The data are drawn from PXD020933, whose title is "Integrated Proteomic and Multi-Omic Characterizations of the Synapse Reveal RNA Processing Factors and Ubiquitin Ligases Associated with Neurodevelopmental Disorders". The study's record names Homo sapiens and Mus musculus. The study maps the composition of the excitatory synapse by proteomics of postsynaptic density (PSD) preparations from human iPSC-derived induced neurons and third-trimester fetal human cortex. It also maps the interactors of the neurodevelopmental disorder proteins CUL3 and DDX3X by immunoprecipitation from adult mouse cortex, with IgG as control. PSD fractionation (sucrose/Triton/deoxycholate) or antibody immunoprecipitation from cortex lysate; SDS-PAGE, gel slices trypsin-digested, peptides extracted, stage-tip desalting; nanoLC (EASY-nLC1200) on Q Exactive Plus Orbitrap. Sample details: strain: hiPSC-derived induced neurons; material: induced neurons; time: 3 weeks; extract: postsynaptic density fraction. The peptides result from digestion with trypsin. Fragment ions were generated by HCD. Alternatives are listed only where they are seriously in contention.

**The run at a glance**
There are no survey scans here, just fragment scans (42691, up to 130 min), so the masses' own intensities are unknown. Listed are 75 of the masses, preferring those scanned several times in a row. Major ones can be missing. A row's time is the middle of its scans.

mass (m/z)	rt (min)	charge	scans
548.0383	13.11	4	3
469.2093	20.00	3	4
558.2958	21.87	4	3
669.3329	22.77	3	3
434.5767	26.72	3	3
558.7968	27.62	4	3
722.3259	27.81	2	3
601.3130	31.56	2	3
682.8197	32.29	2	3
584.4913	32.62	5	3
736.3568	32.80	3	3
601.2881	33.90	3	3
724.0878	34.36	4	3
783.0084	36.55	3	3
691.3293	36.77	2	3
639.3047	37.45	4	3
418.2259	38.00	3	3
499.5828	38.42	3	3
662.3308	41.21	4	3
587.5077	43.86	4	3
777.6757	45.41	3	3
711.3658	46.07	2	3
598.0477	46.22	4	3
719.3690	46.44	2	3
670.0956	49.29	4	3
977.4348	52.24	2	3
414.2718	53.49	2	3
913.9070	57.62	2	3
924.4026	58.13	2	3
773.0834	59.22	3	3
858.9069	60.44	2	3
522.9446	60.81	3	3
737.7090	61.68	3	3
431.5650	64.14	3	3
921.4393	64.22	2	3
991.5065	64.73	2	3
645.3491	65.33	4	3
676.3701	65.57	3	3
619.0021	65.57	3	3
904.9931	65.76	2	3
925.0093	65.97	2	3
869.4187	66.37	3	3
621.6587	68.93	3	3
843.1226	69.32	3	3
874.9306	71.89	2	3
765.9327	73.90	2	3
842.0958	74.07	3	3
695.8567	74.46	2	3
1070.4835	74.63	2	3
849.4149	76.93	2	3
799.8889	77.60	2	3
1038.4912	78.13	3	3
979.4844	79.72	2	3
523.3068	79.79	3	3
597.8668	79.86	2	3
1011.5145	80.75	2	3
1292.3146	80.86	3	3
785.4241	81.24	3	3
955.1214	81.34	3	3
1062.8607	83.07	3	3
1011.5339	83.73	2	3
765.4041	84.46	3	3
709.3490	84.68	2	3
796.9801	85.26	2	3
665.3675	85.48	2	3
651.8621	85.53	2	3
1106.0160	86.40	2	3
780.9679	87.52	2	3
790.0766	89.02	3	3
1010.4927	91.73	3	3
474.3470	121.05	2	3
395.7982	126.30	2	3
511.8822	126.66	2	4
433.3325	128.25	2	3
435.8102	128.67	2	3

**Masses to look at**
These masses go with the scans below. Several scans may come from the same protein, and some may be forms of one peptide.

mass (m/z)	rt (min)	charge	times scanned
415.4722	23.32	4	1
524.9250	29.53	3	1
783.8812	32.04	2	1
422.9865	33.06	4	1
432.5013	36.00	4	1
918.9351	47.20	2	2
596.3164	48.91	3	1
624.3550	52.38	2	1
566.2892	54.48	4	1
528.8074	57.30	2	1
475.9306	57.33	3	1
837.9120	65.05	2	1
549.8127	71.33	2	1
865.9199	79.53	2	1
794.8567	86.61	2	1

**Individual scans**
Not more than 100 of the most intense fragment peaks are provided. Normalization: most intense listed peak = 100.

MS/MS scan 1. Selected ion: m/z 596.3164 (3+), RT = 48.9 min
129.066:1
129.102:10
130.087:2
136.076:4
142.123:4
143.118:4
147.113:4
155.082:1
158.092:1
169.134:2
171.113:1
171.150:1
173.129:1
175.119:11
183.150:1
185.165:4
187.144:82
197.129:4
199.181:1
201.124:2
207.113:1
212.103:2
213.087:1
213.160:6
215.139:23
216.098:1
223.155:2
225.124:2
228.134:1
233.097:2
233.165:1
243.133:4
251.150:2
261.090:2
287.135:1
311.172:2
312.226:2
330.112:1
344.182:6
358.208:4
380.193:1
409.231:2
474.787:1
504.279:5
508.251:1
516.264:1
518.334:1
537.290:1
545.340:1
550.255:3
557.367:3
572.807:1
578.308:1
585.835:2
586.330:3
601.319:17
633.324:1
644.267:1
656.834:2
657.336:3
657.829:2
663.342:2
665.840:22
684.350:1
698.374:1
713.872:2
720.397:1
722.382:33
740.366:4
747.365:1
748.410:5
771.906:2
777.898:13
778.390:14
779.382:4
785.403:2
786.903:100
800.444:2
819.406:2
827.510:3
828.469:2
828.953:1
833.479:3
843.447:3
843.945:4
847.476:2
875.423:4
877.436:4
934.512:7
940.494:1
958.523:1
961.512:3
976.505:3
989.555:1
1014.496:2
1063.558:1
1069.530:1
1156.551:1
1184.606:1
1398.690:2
Assigned peaks:
y1: 175.12
y4: 504.28
y5: 633.32
y6: 747.37
y8: 875.42
y9^2+: 516.26
y10^2+: 572.81
y11^2+: 601.32
y12^2+: 665.84
y13^2+: 722.38
y14^2+: 786.90
y15^2+: 843.45
b2: 215.14
b3: 344.18
y1-NH3: 158.09
y2-NH3: 287.14
y9-NH3: 1014.50
y11-NH3: 1184.61
y12-H2O^2+: 656.83
y13-NH3^2+: 713.87
y14-H2O^2+: 777.90
y14-NH3^2+: 778.39
b2-H2O: 197.13
a2: 187.14
int. GA: 129.07
int. GL-CO: 143.12
int. GL: 171.11
int. SL-CO: 173.13
int. SL: 201.12
int. IE-H2O: 225.12
int. IE: 243.13
y12-H2O^2+ 13C: 657.34
y15^2+ 13C: 843.95
Leading candidate: TIEIEGLRGANESLER
How sure: high, 99%
Runners-up: none found
Source protein: Alpha-internexin (INA, Q16352)

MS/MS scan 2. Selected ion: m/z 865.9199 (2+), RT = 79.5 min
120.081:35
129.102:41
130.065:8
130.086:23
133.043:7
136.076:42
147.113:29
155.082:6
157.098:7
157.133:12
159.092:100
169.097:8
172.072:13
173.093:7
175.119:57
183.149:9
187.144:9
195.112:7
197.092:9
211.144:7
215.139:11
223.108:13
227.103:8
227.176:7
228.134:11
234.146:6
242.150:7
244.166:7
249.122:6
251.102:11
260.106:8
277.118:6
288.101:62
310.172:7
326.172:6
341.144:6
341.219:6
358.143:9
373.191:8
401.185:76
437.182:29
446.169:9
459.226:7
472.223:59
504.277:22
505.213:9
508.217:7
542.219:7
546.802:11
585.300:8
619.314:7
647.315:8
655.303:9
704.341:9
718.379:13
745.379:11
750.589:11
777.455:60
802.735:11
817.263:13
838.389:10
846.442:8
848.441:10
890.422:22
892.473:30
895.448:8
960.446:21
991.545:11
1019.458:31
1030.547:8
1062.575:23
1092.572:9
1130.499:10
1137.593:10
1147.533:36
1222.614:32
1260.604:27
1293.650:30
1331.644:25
Assigned peaks:
y1: 147.11
y7: 777.46
y8: 892.47
y9: 991.55
y10: 1062.58
y11: 1222.61
y12: 1293.65
b2: 251.10
b3: 437.18
b4: 508.22
y1-H2O: 129.10
y1-NH3: 130.09
a2: 223.11
int. C[Carbamidomethyl]AVD: 446.17
imm(C(cam)): 133.04
imm(Y): 136.08
imm(W): 159.09
Leading candidate: SYWAC[Carbamidomethyl]AVDPASYLVK isolated at M+1
How sure: high, 99%
Runners-up: none found
Source protein: Tripartite motif-containing protein 46 (TRIM46, Q7Z4K8)

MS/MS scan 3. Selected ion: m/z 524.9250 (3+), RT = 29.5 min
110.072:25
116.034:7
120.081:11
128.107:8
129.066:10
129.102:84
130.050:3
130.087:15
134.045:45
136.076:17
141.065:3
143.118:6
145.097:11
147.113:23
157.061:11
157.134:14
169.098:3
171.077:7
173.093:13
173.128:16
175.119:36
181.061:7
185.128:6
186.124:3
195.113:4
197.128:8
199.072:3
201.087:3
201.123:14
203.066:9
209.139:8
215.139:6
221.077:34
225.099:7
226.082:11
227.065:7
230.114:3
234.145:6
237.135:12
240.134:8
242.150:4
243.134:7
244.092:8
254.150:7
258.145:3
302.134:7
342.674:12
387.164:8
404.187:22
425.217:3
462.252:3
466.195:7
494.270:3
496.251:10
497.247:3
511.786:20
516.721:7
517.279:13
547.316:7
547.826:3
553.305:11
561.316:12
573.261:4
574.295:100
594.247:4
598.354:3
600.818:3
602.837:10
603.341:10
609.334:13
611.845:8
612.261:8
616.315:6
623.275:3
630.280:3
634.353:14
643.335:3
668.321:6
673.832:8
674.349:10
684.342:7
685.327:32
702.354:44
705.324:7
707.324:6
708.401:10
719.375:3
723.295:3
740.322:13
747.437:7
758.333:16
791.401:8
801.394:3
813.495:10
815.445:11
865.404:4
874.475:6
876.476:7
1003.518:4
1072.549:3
Assigned peaks:
y1: 175.12
y3: 404.19
y4: 517.28
y5: 574.30
y6: 702.35
y7: 815.45
y9: 1072.55
y10^2+: 600.82
b1: 130.05
b2: 244.09
b5: 630.28
b6: 758.33
y3-NH3: 387.16
y6-H2O: 684.34
y6-NH3: 685.33
y6-H2O^2+: 342.67
b2-H2O: 226.08
b2-NH3: 227.07
b5-H2O: 612.26
b6-H2O: 740.32
Leading candidate: [Formyl]-TNEKEQLQGLNDR
How sure: fairly high, 85%
Runners-up: none of these (very low, 15%)
Source protein: Alpha-internexin (INA, Q16352)

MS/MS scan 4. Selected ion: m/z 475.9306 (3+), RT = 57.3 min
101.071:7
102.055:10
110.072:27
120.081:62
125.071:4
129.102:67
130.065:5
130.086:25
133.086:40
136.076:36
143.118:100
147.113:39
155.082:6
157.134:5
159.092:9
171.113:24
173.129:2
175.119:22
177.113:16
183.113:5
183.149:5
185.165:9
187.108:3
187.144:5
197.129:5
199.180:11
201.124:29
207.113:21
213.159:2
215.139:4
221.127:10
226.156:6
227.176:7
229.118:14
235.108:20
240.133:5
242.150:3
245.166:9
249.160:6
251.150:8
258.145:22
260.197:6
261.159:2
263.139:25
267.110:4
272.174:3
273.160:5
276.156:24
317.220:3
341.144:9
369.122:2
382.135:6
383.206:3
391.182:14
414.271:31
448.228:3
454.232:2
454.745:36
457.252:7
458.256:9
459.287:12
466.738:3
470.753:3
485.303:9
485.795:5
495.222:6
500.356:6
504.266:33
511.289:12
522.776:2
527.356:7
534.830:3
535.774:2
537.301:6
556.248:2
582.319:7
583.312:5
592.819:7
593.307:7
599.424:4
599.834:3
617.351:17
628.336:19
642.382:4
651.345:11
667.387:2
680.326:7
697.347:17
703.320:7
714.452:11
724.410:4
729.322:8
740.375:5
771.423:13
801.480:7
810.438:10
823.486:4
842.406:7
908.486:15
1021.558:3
Assigned peaks:
y1: 147.11
y2: 260.20
y3: 317.22
y4: 414.27
y5: 527.36
y6: 642.38
y7: 771.42
y8: 908.49
y8^2+: 454.75
y9: 1021.56
y9^2+: 511.29
y10^2+: 592.82
y11^2+: 628.34
b2: 171.11
b3: 242.15
y1-H2O: 129.10
y1-NH3: 130.09
a2: 143.12
int. HED: 382.14
int. LHED: 495.22
imm(E): 102.06
imm(H): 110.07
imm(Y): 136.08
Leading candidate: GLAYLHEDIPGLK
How sure: high, 99%
Runners-up: none found
Source protein: Activin receptor type-2A (ACVR2A, P27037)
Another precursor seems to contribute: DLKPENLLLDEK, charge 3, m/z 476.27; its peaks: b2 229.12, y2 276.16, y3 391.18, y4 504.27, b5 583.31, y5 617.35, b6 697.35, b7 810.44

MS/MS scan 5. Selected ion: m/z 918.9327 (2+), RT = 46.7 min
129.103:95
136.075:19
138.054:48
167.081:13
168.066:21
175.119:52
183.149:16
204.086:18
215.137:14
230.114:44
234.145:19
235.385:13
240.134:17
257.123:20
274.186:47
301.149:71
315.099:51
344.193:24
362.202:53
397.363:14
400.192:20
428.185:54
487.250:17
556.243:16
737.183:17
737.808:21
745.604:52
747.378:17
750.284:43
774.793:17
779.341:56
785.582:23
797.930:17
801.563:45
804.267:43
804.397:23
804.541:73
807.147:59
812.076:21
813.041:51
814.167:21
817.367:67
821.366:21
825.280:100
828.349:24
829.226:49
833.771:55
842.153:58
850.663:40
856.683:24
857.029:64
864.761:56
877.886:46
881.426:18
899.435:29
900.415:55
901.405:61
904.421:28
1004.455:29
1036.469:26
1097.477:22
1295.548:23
Assigned peaks:
y1: 175.12
y2: 274.19
y10: 1295.55
b2: 230.11
b3: 301.15
b8: 904.42
Leading candidate: TQALQNTM[Oxidation]QEWTDVR
How sure: fairly high, 90%
Runners-up: none found
Source protein: GRB2-associated-binding protein 2 (GAB2, Q9UQC2)

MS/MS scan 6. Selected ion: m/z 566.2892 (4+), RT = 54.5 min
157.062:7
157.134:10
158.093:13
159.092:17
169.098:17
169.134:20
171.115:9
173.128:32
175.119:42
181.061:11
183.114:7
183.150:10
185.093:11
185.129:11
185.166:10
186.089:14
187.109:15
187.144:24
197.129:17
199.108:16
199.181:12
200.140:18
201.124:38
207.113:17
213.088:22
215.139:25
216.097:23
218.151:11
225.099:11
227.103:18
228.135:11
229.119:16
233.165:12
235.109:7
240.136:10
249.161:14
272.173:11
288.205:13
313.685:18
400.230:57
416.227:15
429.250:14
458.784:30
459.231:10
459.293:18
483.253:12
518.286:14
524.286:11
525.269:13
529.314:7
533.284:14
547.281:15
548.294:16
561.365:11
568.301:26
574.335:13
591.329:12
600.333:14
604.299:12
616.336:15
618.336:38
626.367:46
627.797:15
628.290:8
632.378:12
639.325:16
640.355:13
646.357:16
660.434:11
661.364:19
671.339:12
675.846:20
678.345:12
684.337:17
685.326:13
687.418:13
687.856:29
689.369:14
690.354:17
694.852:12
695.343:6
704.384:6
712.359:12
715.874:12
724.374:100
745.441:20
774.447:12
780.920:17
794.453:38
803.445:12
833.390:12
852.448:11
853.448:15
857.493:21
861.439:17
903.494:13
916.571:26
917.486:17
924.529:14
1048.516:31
Assigned peaks:
y1: 175.12
y3: 400.23
y8^2+: 518.29
y10^2+: 618.34
y11^2+: 675.85
y12^2+: 724.37
y12^3+: 483.25
y13^2+: 780.92
y15^2+: 917.49
b2: 186.09
y7-H2O: 903.49
y12-NH3^2+: 715.87
b6-H2O: 524.29
b6-NH3: 525.27
a2: 158.09
int. ASG: 216.10
Leading candidate: NASGVLC[Carbamidomethyl]LPDSLNLHRDPQR
How sure: fairly high, 90%
Runners-up: none found
Source protein: Ankyrin repeat- and BTB/POZ domain-containing protein 3 (ABTB3, A6QL63)

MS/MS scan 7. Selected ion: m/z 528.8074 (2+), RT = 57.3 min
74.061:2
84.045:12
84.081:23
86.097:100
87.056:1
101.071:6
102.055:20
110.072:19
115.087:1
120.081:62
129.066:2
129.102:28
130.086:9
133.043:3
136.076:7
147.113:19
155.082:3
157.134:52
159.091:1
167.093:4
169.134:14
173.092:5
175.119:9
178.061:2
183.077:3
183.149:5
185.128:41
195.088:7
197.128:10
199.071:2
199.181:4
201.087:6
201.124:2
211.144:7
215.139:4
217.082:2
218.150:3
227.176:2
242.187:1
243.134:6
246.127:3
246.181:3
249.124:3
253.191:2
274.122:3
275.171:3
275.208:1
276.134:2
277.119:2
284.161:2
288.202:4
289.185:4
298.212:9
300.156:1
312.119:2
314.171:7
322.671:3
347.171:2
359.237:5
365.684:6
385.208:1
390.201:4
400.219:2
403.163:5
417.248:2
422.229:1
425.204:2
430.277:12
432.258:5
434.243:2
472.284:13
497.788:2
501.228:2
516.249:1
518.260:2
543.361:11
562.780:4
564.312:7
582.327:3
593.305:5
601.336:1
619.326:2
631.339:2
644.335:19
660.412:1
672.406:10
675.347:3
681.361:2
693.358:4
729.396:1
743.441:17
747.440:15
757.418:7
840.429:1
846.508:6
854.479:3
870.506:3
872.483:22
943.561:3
Assigned peaks:
y1: 175.12
y2: 288.20
y3: 359.24
y4: 430.28
y5: 543.36
y6: 672.41
y7: 743.44
y8: 872.48
b2: 185.13
b3: 314.17
b4: 385.21
y8-H2O: 854.48
a2: 157.13
imm(E-H2O): 84.05
imm(L/I): 86.10
imm(E): 102.06
Leading candidate: ALEAELAALR
How sure: high, 99%
Runners-up: none found
Source protein: Alpha-internexin (INA, Q16352)

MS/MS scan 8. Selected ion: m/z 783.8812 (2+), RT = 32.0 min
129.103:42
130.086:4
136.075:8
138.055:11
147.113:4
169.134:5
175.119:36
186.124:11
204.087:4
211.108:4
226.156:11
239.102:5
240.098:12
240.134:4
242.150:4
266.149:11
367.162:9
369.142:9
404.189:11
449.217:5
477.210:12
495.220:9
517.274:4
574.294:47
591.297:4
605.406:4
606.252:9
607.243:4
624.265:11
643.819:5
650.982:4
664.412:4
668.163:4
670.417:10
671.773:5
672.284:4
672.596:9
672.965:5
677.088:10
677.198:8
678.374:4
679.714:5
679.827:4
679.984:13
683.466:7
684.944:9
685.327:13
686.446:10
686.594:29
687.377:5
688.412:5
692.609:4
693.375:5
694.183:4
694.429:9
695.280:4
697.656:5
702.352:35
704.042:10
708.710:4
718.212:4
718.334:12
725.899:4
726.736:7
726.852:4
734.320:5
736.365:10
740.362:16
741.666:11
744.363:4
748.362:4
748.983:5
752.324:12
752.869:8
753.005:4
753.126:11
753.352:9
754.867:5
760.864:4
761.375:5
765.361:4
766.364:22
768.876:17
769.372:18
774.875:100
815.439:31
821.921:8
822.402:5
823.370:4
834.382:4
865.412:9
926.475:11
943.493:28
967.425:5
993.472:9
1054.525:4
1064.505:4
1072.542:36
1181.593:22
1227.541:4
Compared with scan 3, this peptide measures about 6.01 Da lighter. The peaks in common include that scan's y1, y3, y4, y5, y6, y7 and y9. Shifted by that mass: that scan's b5 to 624.27, b6 to 752.32.
Assigned peaks:
y1: 175.12
y3: 404.19
y4: 517.27
y5: 574.29
y6: 702.35
y7: 815.44
y8: 943.49
y9: 1072.54
b4: 495.22
b5: 624.27
b6: 752.32
b7: 865.41
b8: 993.47
y6-NH3: 685.33
y8-NH3: 926.48
y9-H2O: 1054.53
b4-H2O: 477.21
b5-H2O: 606.25
b5-NH3: 607.24
b6-H2O: 734.32
precursor-H2O^2+: 774.88
int. QL: 242.15
Leading candidate: TNEKEQLQGLNDR plus a sodium ion in place of a proton (+21.982 Da), site not determined
How sure: fairly high, 90%
Runners-up: none found
Source protein: Alpha-internexin (INA, Q16352)

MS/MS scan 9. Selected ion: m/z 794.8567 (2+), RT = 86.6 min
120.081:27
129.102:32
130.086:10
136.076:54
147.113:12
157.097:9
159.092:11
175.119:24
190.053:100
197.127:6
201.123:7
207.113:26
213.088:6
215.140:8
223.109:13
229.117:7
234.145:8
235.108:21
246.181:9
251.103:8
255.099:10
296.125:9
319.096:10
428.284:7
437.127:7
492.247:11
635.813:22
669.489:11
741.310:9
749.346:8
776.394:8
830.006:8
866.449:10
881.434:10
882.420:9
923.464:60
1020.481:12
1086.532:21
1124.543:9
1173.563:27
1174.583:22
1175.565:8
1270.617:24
Assigned peaks:
y1: 147.11
y2: 246.18
y4: 492.25
y8: 866.45
y9: 923.46
y10: 1086.53
y11: 1173.56
y12: 1270.62
y12^2+: 635.81
b1: 190.05
b2: 319.10
y1-H2O: 129.10
y1-NH3: 130.09
b2-CH4SO: 255.10
int. SY-CO: 223.11
int. SY: 251.10
imm(F): 120.08
imm(Y): 136.08
Leading candidate: [Acetyl]-M[Oxidation]EPSYGGGLFDMVK
How sure: high, 99%
Runners-up: none found
Source protein: Auxilin (DNAJC6, O75061)

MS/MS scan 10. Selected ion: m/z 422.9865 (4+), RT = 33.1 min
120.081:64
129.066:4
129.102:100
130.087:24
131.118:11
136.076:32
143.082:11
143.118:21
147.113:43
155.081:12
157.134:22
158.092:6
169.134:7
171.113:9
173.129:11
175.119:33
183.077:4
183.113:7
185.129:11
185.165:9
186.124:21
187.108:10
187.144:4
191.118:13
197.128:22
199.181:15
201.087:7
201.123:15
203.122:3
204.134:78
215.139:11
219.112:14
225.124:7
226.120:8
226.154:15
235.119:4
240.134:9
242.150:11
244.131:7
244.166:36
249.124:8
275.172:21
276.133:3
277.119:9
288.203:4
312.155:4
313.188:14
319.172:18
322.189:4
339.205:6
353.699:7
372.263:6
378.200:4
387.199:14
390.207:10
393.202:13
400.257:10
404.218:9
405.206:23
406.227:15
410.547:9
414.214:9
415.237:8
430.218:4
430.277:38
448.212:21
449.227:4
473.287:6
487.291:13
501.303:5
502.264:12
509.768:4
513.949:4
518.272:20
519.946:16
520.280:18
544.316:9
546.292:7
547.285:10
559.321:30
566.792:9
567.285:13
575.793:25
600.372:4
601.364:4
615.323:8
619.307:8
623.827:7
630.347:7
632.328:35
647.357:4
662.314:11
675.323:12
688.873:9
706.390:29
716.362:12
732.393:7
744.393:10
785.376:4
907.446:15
Assigned peaks:
y1: 147.11
y2: 244.17
y3: 372.26
y4: 501.30
y5: 630.35
y6: 744.39
y7: 907.45
y8^2+: 518.27
y9^2+: 575.79
y10^2+: 632.33
y11^2+: 688.87
b2: 242.15
b3: 313.19
y1-H2O: 129.10
y1-NH3: 130.09
y2-H2O: 226.15
y8-NH3^2+: 509.77
y9-H2O^2+: 566.79
y9-NH3^2+: 567.29
y10-NH3^2+: 623.83
b2-NH3: 225.12
int. LDKY: 520.28
imm(Y): 136.08
Leading candidate: IQALLDKYNEEKPK
How sure: high, 99%
Runners-up: none found
Source protein: Catalase (CAT, P00432, Bos taurus), a common contaminant
Another precursor seems to contribute: KEFPVDVEGSR, charge 3, m/z 421.55; its peaks: y1 175.12, y3 319.17, y4 448.21, b4 502.26, y5 547.29, y6 662.31, b6 716.36

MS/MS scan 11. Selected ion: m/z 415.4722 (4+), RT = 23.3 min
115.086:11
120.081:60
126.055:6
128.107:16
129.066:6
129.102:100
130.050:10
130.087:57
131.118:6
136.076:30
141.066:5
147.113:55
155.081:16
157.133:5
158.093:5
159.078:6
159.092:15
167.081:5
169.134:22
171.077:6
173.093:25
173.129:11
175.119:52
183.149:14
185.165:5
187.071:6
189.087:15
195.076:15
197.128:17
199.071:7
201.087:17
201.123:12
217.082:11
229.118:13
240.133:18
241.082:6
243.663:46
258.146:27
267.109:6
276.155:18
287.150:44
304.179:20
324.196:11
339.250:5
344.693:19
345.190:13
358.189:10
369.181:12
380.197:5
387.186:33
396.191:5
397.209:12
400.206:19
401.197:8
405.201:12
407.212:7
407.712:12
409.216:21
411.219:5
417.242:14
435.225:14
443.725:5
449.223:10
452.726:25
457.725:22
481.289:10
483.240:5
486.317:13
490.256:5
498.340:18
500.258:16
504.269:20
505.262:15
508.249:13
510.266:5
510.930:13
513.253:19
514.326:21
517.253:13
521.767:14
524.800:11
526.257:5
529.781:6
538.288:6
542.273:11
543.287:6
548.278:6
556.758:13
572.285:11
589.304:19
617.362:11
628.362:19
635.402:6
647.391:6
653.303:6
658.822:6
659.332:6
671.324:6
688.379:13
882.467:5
Assigned peaks:
y1: 147.11
y2: 276.16
y3: 405.20
y4: 504.27
y5: 617.36
y7: 882.47
y12^3+: 510.93
b8^2+: 521.77
y1-H2O: 129.10
y1-NH3: 130.09
y2-H2O: 258.15
y3-H2O: 387.19
y8-NH3^2+: 526.26
y10-H2O^2+: 658.82
b6-H2O^2+: 380.20
b7-NH3^2+: 449.22
b8-NH3^2+: 513.25
precursor-NH3^4+: 411.22
imm(W): 159.09
Leading candidate: KPVEHWHQLVEEK
How sure: high, 99%
Runners-up: none found
Source protein: Synaptotagmin-3 (SYT3, Q9BQG1)

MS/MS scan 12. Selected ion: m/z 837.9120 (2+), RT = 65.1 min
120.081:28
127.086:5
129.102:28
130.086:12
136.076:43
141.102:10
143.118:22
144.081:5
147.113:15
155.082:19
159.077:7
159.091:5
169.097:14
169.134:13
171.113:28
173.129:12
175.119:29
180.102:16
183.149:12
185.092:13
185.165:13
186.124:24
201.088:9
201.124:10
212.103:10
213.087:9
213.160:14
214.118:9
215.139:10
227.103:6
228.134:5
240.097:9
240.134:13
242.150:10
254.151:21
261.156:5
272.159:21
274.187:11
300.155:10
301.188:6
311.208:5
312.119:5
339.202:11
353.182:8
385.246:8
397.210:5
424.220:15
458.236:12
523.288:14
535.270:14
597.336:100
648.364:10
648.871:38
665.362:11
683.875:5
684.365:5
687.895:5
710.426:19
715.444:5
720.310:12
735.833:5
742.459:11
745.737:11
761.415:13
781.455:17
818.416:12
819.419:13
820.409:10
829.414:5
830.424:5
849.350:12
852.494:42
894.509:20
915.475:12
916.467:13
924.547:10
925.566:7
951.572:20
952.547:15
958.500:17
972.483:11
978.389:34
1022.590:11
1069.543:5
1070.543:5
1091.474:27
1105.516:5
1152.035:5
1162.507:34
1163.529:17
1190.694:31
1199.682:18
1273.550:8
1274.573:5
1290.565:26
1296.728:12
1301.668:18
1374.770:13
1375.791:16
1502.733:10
Assigned peaks:
y1: 175.12
y5: 720.31
y6: 849.35
y7: 978.39
y8: 1091.47
y9: 1162.51
y10: 1290.57
b2: 159.08
b3: 272.16
b4: 385.25
y10-NH3: 1273.55
b3-H2O: 254.15
Leading candidate: ASLLQAIEEC[Carbamidomethyl]QQER
How sure: high, 99%
Runners-up: none found
Source protein: Tripartite motif-containing protein 46 (TRIM46, Q7Z4K8)

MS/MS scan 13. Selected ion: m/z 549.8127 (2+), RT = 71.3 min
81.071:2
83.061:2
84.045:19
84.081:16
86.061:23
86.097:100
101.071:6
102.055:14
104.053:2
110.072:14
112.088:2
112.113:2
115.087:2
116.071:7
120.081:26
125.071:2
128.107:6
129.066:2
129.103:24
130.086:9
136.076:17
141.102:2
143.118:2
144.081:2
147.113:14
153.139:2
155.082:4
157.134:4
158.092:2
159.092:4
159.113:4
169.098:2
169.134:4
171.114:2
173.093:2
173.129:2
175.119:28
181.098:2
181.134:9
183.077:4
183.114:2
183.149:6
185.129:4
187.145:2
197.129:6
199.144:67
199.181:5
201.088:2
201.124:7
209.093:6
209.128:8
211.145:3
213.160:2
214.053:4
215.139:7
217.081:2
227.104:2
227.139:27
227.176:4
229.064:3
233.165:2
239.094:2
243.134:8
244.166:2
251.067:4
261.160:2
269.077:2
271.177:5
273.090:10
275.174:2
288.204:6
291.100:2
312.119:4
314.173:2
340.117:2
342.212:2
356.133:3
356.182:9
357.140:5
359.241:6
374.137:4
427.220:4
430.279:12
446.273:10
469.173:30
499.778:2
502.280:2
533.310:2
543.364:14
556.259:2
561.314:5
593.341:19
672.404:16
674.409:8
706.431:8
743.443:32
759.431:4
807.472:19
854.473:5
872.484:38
Compared with scan 7, this peptide measures about 42.01 Da heavier. The peaks in common include that scan's y1, y2, y3, y4, y5, y6, y7 and y8. Moved by the same mass: that scan's b2 to 227.14, b3 to 356.18, b4 to 427.22.
Assigned peaks:
y1: 175.12
y2: 288.20
y3: 359.24
y4: 430.28
y5: 543.36
y6: 672.40
y7: 743.44
y8: 872.48
b2: 227.14
b3: 356.18
b4: 427.22
b5: 556.26
y1-NH3: 158.09
y2-NH3: 271.18
y3-NH3: 342.21
y8-H2O: 854.47
b2-H2O: 209.13
a1: 86.06
a2: 199.14
int. LA-CO: 157.13
int. EA-CO: 173.09
int. EA-H2O: 183.08
int. LA: 185.13
int. EA: 201.09
int. LE-CO: 215.14
int. LE: 243.13
int. LEA: 314.17
imm(E-H2O): 84.05
imm(L/I): 86.10
imm(E): 102.06
imm(R-NH3): 112.09
Leading candidate: [Acetyl]-ALEAELAALR
How sure: medium, 80%
Runners-up: none of these (very low, 20%)
Source protein: Alpha-internexin (INA, Q16352), if the peptide is right

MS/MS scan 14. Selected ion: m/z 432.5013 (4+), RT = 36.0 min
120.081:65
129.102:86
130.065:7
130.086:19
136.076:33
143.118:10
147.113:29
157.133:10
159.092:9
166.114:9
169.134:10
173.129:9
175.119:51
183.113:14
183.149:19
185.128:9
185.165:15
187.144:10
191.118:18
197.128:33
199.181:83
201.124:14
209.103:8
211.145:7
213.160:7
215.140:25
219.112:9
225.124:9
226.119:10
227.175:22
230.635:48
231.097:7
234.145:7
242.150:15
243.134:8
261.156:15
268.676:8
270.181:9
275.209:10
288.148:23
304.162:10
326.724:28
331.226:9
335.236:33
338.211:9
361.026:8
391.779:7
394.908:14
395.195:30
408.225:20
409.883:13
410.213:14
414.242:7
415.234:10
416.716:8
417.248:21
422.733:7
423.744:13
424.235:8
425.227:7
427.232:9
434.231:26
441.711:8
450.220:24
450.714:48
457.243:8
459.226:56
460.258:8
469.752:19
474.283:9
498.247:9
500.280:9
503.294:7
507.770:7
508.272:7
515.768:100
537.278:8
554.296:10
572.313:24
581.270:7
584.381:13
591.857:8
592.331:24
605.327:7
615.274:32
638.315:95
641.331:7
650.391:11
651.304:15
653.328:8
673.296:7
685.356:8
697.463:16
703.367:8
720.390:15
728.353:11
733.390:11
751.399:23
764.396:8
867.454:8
Assigned peaks:
y1: 175.12
y3: 417.25
y6^2+: 395.20
y7^2+: 459.23
y8^2+: 515.77
y9^2+: 572.31
b6: 584.38
b7: 697.46
b13^2+: 720.39
y7-H2O^2+: 450.22
y7-NH3^2+: 450.71
b3-H2O^2+: 120.08
Leading candidate: KGATLLLIQDQEELR
How sure: fairly high, 90%
Runners-up: none found
Source protein: Killer cell lectin-like receptor subfamily B member 1C (Klrb1c, P27814, Mus musculus) (or a close relative)

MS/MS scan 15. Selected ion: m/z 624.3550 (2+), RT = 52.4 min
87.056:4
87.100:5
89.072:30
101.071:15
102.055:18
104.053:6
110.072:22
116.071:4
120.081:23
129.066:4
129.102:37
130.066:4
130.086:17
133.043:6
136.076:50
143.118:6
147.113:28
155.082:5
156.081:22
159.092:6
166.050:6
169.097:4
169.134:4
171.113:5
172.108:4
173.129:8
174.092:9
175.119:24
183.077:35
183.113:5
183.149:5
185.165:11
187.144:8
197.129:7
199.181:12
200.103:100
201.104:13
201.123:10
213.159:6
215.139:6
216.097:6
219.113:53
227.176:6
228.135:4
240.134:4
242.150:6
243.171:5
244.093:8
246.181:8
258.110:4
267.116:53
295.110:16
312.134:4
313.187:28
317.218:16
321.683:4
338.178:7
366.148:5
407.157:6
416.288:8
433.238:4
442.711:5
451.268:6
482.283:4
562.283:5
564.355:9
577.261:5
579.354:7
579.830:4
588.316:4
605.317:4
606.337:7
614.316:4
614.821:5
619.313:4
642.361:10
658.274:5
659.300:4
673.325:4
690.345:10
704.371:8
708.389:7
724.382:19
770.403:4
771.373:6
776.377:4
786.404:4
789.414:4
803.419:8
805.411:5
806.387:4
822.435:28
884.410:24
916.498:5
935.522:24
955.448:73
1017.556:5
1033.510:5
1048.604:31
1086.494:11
Assigned peaks:
y1: 147.11
y2: 246.18
y3: 317.22
y4: 416.29
y5: 579.35
y6: 708.39
y7: 822.44
y8: 935.52
y9: 1048.60
b2: 200.10
b3: 313.19
y1-H2O: 129.10
y1-NH3: 130.09
y7-NH3: 805.41
y10-H2O^2+: 579.83
b2-NH3: 183.08
a2: 172.11
int. NEY: 407.16
imm(N): 87.06
imm(Q): 101.07
imm(E): 102.06
imm(Y): 136.08
Leading candidate: AQLLNEYVAVK
How sure: high, 99%
Runners-up: none found
Source protein: Activin receptor type-2A (ACVR2A, P27037)
Another precursor seems to contribute: YMAC[Carbamidomethyl]C[Carbamidomethyl]LLYR, charge 2, m/z 625.28; its peaks: y1 175.12, b2 295.11, b3 366.15, y3 451.27, y4 564.36, y5 724.38, y6 884.41, y7 955.45, y8 1086.49

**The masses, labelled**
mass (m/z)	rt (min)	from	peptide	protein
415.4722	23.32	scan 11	KPVEHWHQLVEEK	SYT3
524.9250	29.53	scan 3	[Formyl]-TNEKEQLQGLNDR	INA
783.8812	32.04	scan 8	TNEKEQLQGLNDR plus a sodium ion in place of a proton (+21.982 Da), site not determined	INA
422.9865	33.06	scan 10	IQALLDKYNEEKPK	CAT of Bos taurus, a contaminant
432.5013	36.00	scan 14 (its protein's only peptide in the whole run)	KGATLLLIQDQEELR	Klrb1c (or a close relative) (rests on one peptide)
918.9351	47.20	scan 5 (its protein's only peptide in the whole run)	TQALQNTM[Oxidation]QEWTDVR	GAB2 (rests on one peptide)
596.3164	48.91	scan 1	TIEIEGLRGANESLER	INA
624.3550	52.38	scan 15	AQLLNEYVAVK	ACVR2A
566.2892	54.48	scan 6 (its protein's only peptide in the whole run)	NASGVLC[Carbamidomethyl]LPDSLNLHRDPQR	ABTB3 (rests on one peptide)
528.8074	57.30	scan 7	ALEAELAALR	INA
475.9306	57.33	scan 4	GLAYLHEDIPGLK	ACVR2A
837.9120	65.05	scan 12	ASLLQAIEEC[Carbamidomethyl]QQER	TRIM46
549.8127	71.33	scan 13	[Acetyl]-ALEAELAALR (uncertain)	INA, if the peptide is right
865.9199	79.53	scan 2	SYWAC[Carbamidomethyl]AVDPASYLVK isolated at M+1	TRIM46
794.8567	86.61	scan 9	[Acetyl]-M[Oxidation]EPSYGGGLFDMVK	DNAJC6

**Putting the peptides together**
- Scans 1, 3, 7 and 8: 3 peptides of Alpha-internexin (INA, Q16352). These scans cover residues 92-104, 121-130 and 323-338 of its 499 residues. Scan 13 may belong here too.
- Scans 2 and 12: 2 peptides of Tripartite motif-containing protein 46 (TRIM46, Q7Z4K8). These scans cover residues 329-342 and 592-606 of its 759 residues.
- Scans 4 and 15: 2 peptides of Activin receptor type-2A (ACVR2A, P27037). These scans cover residues 209-219 and 299-311 of its 513 residues.